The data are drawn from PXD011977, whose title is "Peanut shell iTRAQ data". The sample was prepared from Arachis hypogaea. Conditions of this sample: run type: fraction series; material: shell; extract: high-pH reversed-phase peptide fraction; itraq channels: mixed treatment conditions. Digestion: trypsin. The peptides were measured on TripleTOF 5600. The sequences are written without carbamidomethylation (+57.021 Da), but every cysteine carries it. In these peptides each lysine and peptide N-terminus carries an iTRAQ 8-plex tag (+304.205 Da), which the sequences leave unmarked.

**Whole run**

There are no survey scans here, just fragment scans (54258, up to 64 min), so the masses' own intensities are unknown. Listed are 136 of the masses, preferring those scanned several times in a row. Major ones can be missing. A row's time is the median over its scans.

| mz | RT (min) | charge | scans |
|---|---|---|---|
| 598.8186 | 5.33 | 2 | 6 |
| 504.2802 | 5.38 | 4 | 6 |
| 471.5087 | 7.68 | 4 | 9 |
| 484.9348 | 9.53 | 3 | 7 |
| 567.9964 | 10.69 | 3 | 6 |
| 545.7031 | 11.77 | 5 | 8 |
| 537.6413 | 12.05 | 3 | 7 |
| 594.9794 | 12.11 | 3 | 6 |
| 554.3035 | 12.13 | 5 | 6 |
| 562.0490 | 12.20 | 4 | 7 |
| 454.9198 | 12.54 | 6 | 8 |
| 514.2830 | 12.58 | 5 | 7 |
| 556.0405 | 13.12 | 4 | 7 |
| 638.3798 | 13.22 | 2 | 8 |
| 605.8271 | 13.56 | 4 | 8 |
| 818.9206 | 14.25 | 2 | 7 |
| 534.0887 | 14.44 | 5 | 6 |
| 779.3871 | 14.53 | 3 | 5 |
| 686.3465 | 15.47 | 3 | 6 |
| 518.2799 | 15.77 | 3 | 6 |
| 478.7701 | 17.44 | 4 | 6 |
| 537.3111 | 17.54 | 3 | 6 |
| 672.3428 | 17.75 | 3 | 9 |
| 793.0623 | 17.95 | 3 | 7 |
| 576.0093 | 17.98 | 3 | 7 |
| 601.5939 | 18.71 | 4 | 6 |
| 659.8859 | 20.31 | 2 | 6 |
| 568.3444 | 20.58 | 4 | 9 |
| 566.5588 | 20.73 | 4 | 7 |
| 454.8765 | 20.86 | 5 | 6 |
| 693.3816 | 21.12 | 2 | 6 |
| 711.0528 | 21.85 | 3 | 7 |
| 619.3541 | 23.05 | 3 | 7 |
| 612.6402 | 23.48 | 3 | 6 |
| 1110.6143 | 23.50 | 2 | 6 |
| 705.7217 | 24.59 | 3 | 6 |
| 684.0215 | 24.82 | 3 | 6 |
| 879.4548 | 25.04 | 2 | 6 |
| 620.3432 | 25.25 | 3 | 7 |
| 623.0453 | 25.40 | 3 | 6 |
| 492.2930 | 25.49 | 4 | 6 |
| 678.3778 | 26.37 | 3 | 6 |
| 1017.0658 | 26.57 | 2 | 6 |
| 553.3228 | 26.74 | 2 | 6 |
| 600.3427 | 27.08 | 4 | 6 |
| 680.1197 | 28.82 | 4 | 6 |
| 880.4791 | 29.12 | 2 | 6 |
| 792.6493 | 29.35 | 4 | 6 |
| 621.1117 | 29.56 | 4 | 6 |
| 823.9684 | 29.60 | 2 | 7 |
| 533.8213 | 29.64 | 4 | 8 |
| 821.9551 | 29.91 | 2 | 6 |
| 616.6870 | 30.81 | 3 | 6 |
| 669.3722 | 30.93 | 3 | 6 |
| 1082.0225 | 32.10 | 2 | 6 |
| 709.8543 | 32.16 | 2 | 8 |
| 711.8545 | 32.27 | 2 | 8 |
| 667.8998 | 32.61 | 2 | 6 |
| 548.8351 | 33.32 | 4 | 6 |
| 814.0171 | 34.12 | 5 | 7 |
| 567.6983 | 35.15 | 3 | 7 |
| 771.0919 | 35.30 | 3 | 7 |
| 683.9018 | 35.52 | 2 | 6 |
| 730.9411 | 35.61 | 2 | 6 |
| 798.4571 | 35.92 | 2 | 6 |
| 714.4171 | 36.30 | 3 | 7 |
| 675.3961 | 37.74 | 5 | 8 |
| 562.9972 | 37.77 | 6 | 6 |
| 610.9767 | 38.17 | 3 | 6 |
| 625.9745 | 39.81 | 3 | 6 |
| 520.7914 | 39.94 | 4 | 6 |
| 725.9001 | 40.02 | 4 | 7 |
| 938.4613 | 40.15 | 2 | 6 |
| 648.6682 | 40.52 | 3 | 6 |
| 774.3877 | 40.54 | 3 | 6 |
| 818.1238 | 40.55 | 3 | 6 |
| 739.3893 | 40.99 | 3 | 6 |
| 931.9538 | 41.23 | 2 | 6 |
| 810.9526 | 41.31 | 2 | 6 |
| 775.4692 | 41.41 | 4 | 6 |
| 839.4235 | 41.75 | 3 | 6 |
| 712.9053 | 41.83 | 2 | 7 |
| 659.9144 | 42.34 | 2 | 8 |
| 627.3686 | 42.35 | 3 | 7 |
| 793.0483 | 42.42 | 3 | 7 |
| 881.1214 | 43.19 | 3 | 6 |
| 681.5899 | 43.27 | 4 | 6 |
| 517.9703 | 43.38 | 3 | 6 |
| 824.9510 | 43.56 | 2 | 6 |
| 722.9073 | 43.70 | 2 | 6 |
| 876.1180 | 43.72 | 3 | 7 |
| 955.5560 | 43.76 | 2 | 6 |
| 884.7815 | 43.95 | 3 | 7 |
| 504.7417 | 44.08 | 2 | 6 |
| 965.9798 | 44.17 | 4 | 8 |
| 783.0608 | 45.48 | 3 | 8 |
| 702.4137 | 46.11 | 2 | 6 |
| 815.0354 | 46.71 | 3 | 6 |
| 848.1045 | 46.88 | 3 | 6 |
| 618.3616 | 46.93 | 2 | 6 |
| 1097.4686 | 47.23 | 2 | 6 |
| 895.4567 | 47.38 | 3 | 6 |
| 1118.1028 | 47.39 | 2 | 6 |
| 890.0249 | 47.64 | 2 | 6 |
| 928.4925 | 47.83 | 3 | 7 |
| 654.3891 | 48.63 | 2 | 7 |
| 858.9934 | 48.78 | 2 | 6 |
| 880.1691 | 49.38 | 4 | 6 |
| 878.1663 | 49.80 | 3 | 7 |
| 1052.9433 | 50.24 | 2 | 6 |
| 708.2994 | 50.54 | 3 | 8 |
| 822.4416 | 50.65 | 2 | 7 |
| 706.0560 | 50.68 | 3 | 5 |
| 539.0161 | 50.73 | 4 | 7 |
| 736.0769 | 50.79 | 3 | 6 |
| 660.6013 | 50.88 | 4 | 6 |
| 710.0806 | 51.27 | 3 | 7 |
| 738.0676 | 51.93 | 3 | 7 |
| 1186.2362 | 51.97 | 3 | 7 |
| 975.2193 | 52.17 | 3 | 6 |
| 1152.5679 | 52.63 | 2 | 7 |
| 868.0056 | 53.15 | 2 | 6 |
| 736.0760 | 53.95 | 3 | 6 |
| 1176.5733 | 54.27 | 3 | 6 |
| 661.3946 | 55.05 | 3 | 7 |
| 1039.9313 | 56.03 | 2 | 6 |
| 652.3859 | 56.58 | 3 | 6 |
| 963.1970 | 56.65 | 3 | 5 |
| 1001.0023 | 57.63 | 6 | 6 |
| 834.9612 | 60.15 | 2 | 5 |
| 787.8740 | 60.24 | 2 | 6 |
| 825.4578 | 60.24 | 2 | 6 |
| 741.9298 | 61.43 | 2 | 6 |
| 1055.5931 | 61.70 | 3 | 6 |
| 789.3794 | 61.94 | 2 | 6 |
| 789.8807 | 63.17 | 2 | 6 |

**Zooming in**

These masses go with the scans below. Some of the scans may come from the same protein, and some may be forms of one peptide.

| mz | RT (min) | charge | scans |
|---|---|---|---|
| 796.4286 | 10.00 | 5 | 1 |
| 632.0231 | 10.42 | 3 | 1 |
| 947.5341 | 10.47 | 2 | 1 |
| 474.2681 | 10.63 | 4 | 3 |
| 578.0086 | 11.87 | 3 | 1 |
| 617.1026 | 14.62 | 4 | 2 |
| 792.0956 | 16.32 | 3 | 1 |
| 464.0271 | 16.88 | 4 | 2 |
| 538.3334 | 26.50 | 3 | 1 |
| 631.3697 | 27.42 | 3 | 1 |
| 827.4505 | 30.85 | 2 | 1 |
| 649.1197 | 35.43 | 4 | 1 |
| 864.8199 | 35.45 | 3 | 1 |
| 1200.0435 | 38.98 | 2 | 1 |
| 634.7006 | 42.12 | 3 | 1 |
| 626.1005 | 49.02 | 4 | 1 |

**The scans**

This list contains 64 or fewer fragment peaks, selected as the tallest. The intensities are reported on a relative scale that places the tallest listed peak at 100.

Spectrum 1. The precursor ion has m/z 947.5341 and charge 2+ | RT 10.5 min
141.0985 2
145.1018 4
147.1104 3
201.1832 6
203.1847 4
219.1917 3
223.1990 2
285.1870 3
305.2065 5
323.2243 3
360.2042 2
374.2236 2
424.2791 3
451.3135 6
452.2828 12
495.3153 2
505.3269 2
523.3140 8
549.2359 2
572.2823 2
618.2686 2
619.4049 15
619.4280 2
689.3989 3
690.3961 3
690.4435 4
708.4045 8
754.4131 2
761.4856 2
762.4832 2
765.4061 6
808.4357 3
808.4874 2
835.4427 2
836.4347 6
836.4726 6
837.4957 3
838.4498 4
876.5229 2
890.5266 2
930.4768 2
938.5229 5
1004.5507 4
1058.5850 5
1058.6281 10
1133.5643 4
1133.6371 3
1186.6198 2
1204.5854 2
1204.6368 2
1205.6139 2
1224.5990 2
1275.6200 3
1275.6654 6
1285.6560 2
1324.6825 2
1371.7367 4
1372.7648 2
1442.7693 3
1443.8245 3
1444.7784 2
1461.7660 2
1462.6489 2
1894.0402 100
Proposed peptides: {"FAGQGAPAEAAPAK": 0.99}
Annotation: a1 (424.2791), y1 (451.3135), b1 (452.2828), a2 (495.3153), y2-17 (505.3269), b2 (523.3140), y3 (619.4049), b4-18 (690.3961), y4 (690.4435), b4 (708.4045), y5 (761.4856), b5 (765.4061), b6 (836.4726), y6 (890.5266), parent-18^2+ (938.5229), b8 (1004.5507), y8 (1058.6281), b10-18 (1186.6198), b10 (1204.6368), b11 (1275.6654), y12 (1371.7367), y13 (1442.7693)

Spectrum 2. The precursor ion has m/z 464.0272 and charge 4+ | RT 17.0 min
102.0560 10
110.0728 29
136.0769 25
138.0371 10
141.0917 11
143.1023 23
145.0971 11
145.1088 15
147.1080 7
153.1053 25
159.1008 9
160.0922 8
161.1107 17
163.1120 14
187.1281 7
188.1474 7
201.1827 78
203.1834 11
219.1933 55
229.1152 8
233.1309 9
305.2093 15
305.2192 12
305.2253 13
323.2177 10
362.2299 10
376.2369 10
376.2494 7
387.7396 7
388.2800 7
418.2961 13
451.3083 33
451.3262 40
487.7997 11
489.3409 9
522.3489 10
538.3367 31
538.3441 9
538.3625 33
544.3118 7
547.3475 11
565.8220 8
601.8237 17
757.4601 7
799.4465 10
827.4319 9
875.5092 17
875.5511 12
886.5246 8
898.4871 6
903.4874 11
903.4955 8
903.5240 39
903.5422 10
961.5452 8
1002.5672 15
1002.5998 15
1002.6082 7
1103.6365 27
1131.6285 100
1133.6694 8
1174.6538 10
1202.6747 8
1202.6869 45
Proposed peptides: {"IAREEVEALSK": 0.99}
Annotation: imm(E) (102.0560), b3^2+ (323.2177), b4^2+ (387.7396), b1 (418.2961), y1 (451.3262), b2 (489.3409), y2 (538.3441), b4-17 (757.4601), b5 (903.5240), b6 (1002.5998), a7 (1103.6365), b7 (1131.6285), b8 (1202.6747)

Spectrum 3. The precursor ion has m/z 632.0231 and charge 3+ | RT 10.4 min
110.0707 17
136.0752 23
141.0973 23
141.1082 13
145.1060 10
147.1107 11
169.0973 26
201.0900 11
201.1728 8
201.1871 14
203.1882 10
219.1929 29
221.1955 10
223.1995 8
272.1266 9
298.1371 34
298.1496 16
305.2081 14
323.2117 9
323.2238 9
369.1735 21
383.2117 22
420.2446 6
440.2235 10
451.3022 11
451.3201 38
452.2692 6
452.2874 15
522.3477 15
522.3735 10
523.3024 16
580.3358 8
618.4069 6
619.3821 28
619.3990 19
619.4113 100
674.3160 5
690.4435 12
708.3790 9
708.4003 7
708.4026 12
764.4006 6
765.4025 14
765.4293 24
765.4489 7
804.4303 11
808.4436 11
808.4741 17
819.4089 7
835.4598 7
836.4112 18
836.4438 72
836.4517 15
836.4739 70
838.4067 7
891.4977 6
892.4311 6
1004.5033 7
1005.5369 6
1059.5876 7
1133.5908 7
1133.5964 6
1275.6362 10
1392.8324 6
Same neutral mass as scan 1, at another charge and at about the same time. The peaks in common include scan 1's b1, b4, y1, y3 and y4.
Proposed peptides: {"FAGQGAPAEAAPAK": 0.99}
Annotation: internal AEA (272.1266), y1 (451.3201), b1 (452.2874), y2 (522.3477), b3 (580.3358), y3 (619.4113), y4 (690.4435), b4 (708.4003), b5 (765.4293), b6 (836.4517), b9 (1133.5908)

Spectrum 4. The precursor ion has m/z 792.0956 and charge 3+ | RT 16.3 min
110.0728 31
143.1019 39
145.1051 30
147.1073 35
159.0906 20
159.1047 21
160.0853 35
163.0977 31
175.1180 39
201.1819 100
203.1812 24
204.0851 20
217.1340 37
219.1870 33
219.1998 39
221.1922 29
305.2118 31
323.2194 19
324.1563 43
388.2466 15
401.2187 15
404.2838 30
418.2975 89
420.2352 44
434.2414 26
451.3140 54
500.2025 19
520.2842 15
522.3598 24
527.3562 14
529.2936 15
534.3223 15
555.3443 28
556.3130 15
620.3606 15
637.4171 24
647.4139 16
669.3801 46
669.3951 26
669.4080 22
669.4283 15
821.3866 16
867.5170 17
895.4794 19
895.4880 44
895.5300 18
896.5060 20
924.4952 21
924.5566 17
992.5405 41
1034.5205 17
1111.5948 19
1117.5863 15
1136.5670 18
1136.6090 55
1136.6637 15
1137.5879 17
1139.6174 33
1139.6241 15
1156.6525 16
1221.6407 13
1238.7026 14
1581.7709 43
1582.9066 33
Proposed peptides: {"IHNPEPFVPDGTESVK": 0.99}
Annotation: imm(H) (110.0728), intact tag (305.2118), internal PEP (324.1563), b1 (418.2975), y1 (451.3140), y7^2+ (520.2842), a2 (527.3562), y3 (637.4171), b3 (669.3951), y5 (867.5170), b5 (895.4880), b6 (992.5405), y8 (1136.6090), b7 (1139.6174), b8-17 (1221.6407), b8 (1238.7026)

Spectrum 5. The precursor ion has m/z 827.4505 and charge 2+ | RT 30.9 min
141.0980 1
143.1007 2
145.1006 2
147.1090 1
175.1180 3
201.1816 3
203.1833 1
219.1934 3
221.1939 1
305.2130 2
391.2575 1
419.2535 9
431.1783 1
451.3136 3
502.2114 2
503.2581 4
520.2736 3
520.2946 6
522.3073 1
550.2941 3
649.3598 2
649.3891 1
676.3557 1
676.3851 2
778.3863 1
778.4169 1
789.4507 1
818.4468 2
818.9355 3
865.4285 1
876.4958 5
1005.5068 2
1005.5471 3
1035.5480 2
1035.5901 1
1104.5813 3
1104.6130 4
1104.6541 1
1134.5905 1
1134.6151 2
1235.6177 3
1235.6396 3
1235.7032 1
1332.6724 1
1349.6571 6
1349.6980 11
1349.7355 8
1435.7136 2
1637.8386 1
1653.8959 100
Proposed peptides: {"NMVESLGVPTFR": 0.99}
Annotation: y1 (175.1180), intact tag (305.2130), a1 (391.2575), b1 (419.2535), y4-17 (503.2581), y4 (520.2946), a2 (522.3073), b2 (550.2941), b3 (649.3598), y6 (676.3851), b4 (778.4169), y7 (789.4507), parent-18^2+ (818.4468), parent-17^2+ (818.9355), b5 (865.4285), y8 (876.4958), y9 (1005.5471), b7 (1035.5480), y10 (1104.6130), b8 (1134.6151), y11 (1235.6396), parent (1653.8959)

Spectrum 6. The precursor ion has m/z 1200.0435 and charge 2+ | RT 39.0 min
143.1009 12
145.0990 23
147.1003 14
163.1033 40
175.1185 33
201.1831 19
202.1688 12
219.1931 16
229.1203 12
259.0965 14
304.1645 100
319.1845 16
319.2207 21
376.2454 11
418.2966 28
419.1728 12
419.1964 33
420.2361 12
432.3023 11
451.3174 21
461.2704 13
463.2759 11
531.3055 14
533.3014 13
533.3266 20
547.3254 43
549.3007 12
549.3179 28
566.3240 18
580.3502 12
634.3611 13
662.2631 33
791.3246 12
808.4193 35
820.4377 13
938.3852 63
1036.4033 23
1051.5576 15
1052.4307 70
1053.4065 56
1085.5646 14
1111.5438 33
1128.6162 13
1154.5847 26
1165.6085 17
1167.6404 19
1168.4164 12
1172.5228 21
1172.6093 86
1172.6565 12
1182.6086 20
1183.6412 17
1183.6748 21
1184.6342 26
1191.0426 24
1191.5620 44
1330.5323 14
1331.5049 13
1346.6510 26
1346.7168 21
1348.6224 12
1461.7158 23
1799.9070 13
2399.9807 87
Proposed peptides: unidentified

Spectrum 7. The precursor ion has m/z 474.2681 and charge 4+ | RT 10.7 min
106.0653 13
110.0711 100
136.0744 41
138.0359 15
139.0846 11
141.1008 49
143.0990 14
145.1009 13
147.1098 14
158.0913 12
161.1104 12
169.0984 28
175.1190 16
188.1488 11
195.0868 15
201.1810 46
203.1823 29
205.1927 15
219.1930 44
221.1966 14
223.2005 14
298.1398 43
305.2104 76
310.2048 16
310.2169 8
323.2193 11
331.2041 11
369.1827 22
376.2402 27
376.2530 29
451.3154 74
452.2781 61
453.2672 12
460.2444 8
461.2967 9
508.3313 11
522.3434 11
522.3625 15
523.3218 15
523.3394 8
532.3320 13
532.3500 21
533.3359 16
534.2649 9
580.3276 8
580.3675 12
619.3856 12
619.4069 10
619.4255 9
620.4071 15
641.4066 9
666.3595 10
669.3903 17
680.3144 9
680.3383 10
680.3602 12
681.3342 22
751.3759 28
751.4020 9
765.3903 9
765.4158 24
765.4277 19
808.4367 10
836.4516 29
Same neutral mass as scan 3, at another charge and at about the same time. Recurring here: scan 3's b1, b3, b5, b6, y1 and y3.
Proposed peptides: {"FAGQGAPAEAAPAK": 0.99}
Annotation: intact tag (305.2104), y3^2+ (310.2048), y1 (451.3154), b1 (452.2781), b2 (523.3218), b3 (580.3276), y3 (619.4069), b5 (765.4158), b6 (836.4516)

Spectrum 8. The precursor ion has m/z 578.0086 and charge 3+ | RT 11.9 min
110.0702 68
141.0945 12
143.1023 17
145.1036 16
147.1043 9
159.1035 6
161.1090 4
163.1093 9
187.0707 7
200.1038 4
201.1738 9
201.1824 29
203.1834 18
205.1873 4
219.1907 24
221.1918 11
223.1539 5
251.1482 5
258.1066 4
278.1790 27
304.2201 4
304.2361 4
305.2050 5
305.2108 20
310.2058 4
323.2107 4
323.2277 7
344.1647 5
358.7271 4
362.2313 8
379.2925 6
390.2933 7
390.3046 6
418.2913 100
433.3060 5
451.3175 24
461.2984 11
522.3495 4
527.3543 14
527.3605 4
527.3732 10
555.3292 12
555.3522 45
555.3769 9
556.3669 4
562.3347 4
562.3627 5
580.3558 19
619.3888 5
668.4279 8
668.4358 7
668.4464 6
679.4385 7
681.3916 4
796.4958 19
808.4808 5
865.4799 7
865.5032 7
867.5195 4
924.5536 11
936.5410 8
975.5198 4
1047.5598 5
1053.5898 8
Proposed peptides: {"LHIQAGEVEK": 0.99}
Annotation: imm(H) (110.0702), internal GE (187.0707), internal QA (200.1038), internal HI-28 (223.1539), internal HI (251.1482), internal AGE (258.1066), b2^2+ (278.1790), intact tag (305.2108), a1 (390.3046), b1 (418.2913), y1-18 (433.3060), y1 (451.3175), a2 (527.3605), b2 (555.3522), y2 (580.3558), b3 (668.4358), y3 (679.4385), b4 (796.4958), y4 (808.4808), y5 (865.5032), b5 (867.5195), b6 (924.5536), y6 (936.5410), y7-17 (1047.5598), b7 (1053.5898)

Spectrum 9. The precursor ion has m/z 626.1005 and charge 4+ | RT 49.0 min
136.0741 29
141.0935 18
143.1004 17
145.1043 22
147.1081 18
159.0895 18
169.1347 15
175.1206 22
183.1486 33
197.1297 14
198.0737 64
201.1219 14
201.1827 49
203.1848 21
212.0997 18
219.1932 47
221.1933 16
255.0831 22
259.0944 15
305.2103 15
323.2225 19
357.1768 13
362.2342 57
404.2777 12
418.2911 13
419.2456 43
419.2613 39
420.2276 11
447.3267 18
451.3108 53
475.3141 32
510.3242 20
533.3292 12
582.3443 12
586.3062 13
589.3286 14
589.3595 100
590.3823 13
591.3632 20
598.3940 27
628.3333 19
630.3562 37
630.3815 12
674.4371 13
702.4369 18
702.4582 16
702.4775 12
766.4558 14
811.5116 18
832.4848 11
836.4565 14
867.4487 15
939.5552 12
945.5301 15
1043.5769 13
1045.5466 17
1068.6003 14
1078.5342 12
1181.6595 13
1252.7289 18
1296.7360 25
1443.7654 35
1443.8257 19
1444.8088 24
Proposed peptides: {"GLNLENLFDIEQGFKR": 0.99}
Annotation: y1 (175.1206), intact tag (305.2103), internal NLE (357.1768), b1 (362.2342), a2 (447.3267), b2 (475.3141), y7-18^2+ (582.3443), b3 (589.3595), y2-17 (590.3823), b4 (702.4369), y4 (811.5116), y5 (939.5552), b6 (945.5301), y6 (1068.6003), y8 (1296.7360), y9 (1443.7654)

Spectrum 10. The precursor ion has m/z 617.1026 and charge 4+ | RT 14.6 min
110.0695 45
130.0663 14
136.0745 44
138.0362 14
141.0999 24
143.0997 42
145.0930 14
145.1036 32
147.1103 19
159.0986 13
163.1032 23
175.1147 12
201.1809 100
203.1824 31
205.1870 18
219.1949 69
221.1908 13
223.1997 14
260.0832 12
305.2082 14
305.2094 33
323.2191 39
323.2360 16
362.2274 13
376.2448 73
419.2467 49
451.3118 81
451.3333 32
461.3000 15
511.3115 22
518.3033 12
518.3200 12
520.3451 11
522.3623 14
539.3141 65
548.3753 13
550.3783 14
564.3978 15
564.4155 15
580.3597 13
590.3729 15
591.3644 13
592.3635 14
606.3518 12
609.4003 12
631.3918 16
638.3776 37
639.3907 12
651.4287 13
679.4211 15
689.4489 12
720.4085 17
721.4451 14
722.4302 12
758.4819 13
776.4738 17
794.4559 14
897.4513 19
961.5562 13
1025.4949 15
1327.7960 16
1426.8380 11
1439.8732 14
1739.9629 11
Proposed peptides: {"AYVSGDQLTKDDIK": 0.99}
Annotation: imm(Y) (136.0745), internal SGD (260.0832), intact tag (305.2094), b1 (376.2448), y1 (451.3118), a2 (511.3115), b2 (539.3141), y2 (564.3978), b3 (638.3776), y3 (679.4211), y8-17^2+ (776.4738), y4 (794.4559), b6 (897.4513), b7 (1025.4949), y6 (1327.7960)

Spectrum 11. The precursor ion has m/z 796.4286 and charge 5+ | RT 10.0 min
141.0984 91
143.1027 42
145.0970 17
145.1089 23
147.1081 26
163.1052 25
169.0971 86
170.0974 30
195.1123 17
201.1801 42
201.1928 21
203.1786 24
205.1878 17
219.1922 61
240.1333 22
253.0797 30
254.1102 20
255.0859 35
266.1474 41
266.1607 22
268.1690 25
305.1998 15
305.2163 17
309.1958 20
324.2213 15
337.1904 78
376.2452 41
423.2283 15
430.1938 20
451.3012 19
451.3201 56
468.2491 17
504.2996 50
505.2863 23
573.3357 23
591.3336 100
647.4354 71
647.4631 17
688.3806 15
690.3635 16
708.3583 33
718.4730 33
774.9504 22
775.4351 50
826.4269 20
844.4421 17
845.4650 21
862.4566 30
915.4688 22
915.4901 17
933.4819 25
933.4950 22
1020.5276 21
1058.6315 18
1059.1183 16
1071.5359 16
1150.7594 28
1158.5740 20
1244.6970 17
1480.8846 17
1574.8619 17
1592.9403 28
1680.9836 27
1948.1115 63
Proposed peptides: {"AQSPSSASSSASSSPAPAPAPAVEAQSDKAPVK": 0.99}
Annotation: internal APA (240.1333), internal PAP (266.1474), y3^2+ (324.2213), b1 (376.2452), internal PSSAS (430.1938), y1 (451.3201), b2 (504.2996), b3-18 (573.3357), b3 (591.3336), y3 (647.4354), b4 (688.3806), y4 (718.4730), b5 (775.4351), b6-18 (844.4421), b6 (862.4566), b7-18 (915.4901), b7 (933.4950), b8 (1020.5276), y15^2+ (1058.6315), y5 (1150.7594), y8 (1480.8846), y10 (1680.9836), y13 (1948.1115)

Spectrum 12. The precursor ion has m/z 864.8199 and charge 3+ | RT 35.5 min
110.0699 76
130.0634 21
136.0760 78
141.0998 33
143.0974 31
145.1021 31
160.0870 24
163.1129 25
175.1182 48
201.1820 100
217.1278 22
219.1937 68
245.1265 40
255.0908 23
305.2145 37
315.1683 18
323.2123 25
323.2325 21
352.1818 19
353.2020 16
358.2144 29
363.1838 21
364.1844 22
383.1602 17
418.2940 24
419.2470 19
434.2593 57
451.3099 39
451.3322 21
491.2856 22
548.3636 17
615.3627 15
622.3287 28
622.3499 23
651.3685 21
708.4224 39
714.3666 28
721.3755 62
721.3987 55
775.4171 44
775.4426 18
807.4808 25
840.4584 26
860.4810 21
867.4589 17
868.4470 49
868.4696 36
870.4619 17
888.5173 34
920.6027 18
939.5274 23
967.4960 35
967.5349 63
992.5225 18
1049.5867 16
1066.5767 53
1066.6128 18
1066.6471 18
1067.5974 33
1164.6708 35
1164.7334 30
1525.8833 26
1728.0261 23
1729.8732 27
Proposed peptides: {"EGMVFVVPAGHPFLVGAEK": 0.99}
Annotation: imm(H) (110.0699), b1 (434.2593), y1 (451.3099), b2 (491.2856), b3 (622.3287), y9^2+ (651.3685), y4 (708.4224), b4 (721.3755), y5 (807.4808), b5 (868.4470), b6 (967.5349), b7 (1066.5767), y8 (1164.6708)

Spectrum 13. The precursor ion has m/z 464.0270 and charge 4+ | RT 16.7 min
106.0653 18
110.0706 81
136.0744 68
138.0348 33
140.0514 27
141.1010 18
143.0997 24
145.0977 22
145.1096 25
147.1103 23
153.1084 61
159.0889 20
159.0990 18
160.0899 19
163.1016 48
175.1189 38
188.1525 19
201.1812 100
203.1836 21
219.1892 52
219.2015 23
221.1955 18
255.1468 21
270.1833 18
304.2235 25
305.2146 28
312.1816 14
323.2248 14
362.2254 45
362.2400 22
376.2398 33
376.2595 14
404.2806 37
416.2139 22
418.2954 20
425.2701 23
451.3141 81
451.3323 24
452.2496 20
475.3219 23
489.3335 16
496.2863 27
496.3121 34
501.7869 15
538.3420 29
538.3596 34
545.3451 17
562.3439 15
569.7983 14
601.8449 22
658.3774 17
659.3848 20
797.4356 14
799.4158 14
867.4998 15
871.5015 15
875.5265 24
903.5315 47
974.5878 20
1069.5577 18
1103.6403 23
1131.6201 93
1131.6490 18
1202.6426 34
Same precursor as scan 2 and at about the same time. The peaks in common include that scan's b1, b2, b3^2+, b5, b7 and y2.
Proposed peptides: {"IAREEVEALSK": 0.99}
Annotation: b3^2+ (323.2248), b1 (418.2954), y1 (451.3141), b2 (489.3335), y2 (538.3420), b8^2+ (601.8449), b9^2+ (658.3774), a5 (875.5265), b5 (903.5315), a7 (1103.6403), b7 (1131.6201)

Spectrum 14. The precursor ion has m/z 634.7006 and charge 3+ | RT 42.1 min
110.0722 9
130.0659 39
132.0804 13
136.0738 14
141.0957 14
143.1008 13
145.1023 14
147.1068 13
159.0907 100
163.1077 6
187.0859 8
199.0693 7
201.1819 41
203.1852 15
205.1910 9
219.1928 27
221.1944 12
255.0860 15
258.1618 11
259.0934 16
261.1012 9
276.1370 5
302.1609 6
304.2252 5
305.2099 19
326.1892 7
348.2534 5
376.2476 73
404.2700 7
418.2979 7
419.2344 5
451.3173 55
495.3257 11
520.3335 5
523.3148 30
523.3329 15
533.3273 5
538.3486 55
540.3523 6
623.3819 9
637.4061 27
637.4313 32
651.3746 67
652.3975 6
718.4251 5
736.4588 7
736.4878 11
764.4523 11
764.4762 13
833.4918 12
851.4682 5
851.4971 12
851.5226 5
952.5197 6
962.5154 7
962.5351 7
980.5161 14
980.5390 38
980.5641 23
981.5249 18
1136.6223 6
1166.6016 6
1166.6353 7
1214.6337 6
Proposed peptides: {"AFQLSEWVVSK": 0.99}
Annotation: imm(W) (159.0907), intact tag (305.2099), a1 (348.2534), b1 (376.2476), y1 (451.3173), a2 (495.3257), y2-18 (520.3335), b2 (523.3148), y2 (538.3486), a3 (623.3819), y3 (637.4061), b3 (651.3746), a4 (736.4588), y4 (736.4878), b4 (764.4523), b5-18 (833.4918), b5 (851.4971), b6-18 (962.5154), b6 (980.5390), b7 (1166.6016)

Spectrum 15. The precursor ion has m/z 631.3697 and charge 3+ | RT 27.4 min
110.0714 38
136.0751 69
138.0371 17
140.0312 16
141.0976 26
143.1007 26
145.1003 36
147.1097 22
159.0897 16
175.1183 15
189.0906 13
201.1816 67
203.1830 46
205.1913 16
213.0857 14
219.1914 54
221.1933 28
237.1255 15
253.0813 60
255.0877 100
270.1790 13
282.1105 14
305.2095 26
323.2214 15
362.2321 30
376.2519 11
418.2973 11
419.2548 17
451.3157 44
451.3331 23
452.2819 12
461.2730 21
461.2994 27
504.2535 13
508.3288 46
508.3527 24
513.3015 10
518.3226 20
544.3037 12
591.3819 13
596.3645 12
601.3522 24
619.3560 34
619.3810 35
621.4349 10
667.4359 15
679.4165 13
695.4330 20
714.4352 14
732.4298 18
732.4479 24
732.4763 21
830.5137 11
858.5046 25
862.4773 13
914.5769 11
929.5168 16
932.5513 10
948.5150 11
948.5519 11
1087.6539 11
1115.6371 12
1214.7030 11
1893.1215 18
Proposed peptides: {"GVGTILSTYTSGK": 0.99}
Annotation: imm(Y) (136.0751), intact tag (305.2095), b1 (362.2321), y1 (451.3157), b2 (461.2994), b3 (518.3226), b4-18 (601.3522), b5-18 (714.4352), b5 (732.4479)

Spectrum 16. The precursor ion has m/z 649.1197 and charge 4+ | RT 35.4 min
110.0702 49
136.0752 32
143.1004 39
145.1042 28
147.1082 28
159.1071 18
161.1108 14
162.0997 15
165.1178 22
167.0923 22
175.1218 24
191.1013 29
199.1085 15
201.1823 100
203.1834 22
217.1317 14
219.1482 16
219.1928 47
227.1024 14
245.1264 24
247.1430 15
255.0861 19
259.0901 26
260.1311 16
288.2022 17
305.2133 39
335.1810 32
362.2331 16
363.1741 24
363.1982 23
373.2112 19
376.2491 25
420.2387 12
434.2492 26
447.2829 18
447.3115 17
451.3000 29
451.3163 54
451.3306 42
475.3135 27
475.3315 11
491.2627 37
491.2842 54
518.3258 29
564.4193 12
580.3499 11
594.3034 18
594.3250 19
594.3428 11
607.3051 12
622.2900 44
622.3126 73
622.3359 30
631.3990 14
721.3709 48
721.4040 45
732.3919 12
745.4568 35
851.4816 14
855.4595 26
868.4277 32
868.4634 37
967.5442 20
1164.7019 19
Proposed peptides: {"EGMVFVVPAGHPFLVGAEK at M+1": 0.75}
Annotation: imm(H) (110.0702), intact tag (305.2133), b1 (434.2492), y1 (451.3163), b2 (491.2842), y2 (580.3499), a3 (594.3250), b3 (622.3126), b5 (868.4634), y8 (1164.7019)

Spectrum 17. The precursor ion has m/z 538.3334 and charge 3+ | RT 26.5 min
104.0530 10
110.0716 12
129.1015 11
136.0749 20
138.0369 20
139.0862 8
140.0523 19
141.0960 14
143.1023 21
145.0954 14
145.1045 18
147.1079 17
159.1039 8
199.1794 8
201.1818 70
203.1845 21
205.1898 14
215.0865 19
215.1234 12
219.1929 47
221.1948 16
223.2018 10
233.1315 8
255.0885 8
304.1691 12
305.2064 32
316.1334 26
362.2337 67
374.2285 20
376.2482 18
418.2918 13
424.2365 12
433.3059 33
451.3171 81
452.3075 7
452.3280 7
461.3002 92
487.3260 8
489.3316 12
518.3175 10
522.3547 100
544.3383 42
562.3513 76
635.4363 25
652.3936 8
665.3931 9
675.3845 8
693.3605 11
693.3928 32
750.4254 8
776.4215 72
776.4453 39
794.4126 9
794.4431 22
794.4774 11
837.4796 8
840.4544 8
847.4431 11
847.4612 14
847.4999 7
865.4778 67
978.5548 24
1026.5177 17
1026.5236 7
Proposed peptides: {"GVTMTALLAK": 0.65, "GVTMTAILAK": 0.35}
Annotation under the best match: imm(M) (104.0530), b1 (362.2337), a2 (433.3059), y1 (451.3171), b2 (461.3002), y2 (522.3547), b3-18 (544.3383), b3 (562.3513), y3 (635.4363), a4 (665.3931), b4-18 (675.3845), b4 (693.3928), b5-18 (776.4215), b5 (794.4431), a6 (837.4796), b6-18 (847.4612), b6 (865.4778), b7 (978.5548)

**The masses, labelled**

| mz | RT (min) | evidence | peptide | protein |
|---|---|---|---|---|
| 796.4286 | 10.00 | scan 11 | AQSPSSASSSASSSPAPAPAPAVEAQSDKAPVK | Dihydrolipoamide acetyltransferase component of pyruvate dehydrogenase complex (A0A444XTX5) |
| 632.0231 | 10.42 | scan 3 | FAGQGAPAEAAPAK | Translation elongation factor EF1B beta/delta subunit guanine nucleotide exchange domain-containing protein (A0A445A9D0) |
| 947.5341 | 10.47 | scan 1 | FAGQGAPAEAAPAK | Translation elongation factor EF1B beta/delta subunit guanine nucleotide exchange domain-containing protein (A0A445A9D0) |
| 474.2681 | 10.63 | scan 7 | FAGQGAPAEAAPAK | Translation elongation factor EF1B beta/delta subunit guanine nucleotide exchange domain-containing protein (A0A445A9D0) |
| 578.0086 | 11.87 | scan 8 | LHIQAGEVEK | PROP1-like PPR domain-containing protein (A0A445CM17) |
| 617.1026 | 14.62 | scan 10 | AYVSGDQLTKDDIK | Translation elongation factor EF1B beta/delta subunit guanine nucleotide exchange domain-containing protein (A0A445A9D0) |
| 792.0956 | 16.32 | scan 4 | IHNPEPFVPDGTESVK | Bystin (A0A444X825) |
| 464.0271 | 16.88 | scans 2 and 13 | IAREEVEALSK | Cupin type-1 domain-containing protein (A0A444YGS2) |
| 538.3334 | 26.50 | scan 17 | GVTMTALLAK (I or L uncertain) | Dihydrolipoamide acetyltransferase component of pyruvate dehydrogenase complex (A0A444XTX5) |
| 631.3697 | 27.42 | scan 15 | GVGTILSTYTSGK | Bystin (A0A444X825) |
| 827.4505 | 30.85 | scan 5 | NMVESLGVPTFR | Dihydrolipoamide acetyltransferase component of pyruvate dehydrogenase complex (A0A444XTX5) |
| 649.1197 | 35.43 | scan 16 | EGMVFVVPAGHPFLVGAEK at M+1 (uncertain) | Cupin type-1 domain-containing protein (A0A444YGS2), if the peptide is right |
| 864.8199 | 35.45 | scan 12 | EGMVFVVPAGHPFLVGAEK | Cupin type-1 domain-containing protein (A0A444YGS2) |
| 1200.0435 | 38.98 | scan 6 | unknown | - |
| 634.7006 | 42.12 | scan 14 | AFQLSEWVVSK | PROP1-like PPR domain-containing protein (A0A445CM17) |
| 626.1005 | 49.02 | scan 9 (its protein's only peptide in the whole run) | GLNLENLFDIEQGFKR | non-specific serine/threonine protein kinase (A0A444YEF1) (rests on one peptide) |

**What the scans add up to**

- Scans 1, 3, 7 and 10: 2 peptides of Translation elongation factor EF1B beta/delta subunit guanine nucleotide exchange domain-containing protein (Ahy_B03g068326, A0A445A9D0). These scans cover residues 25-38 and 78-91 of its 222 residues.
- Scans 2, 12 and 13: 2 peptides of Cupin type-1 domain-containing protein (Ahy_B06g079954, A0A444YGS2). These scans cover residues 250-260 and 378-396 of its 466 residues. Scan 16 may belong here too.
- Scans 4 and 15: 2 peptides of Bystin (Ahy_B10g105284, A0A444X825). These scans cover residues 8-23 and 169-181 of its 455 residues.
- Scans 5, 11 and 17: 3 peptides of Dihydrolipoamide acetyltransferase component of pyruvate dehydrogenase complex (Ahy_B09g099147, A0A444XTX5). These scans cover residues 130-162, 265-276 and 297-306 of its 471 residues.
- Scans 8 and 14: 2 peptides of PROP1-like PPR domain-containing protein (Ahy_A06g026902, A0A445CM17). These scans cover residues 189-199 and 488-497 of its 605 residues.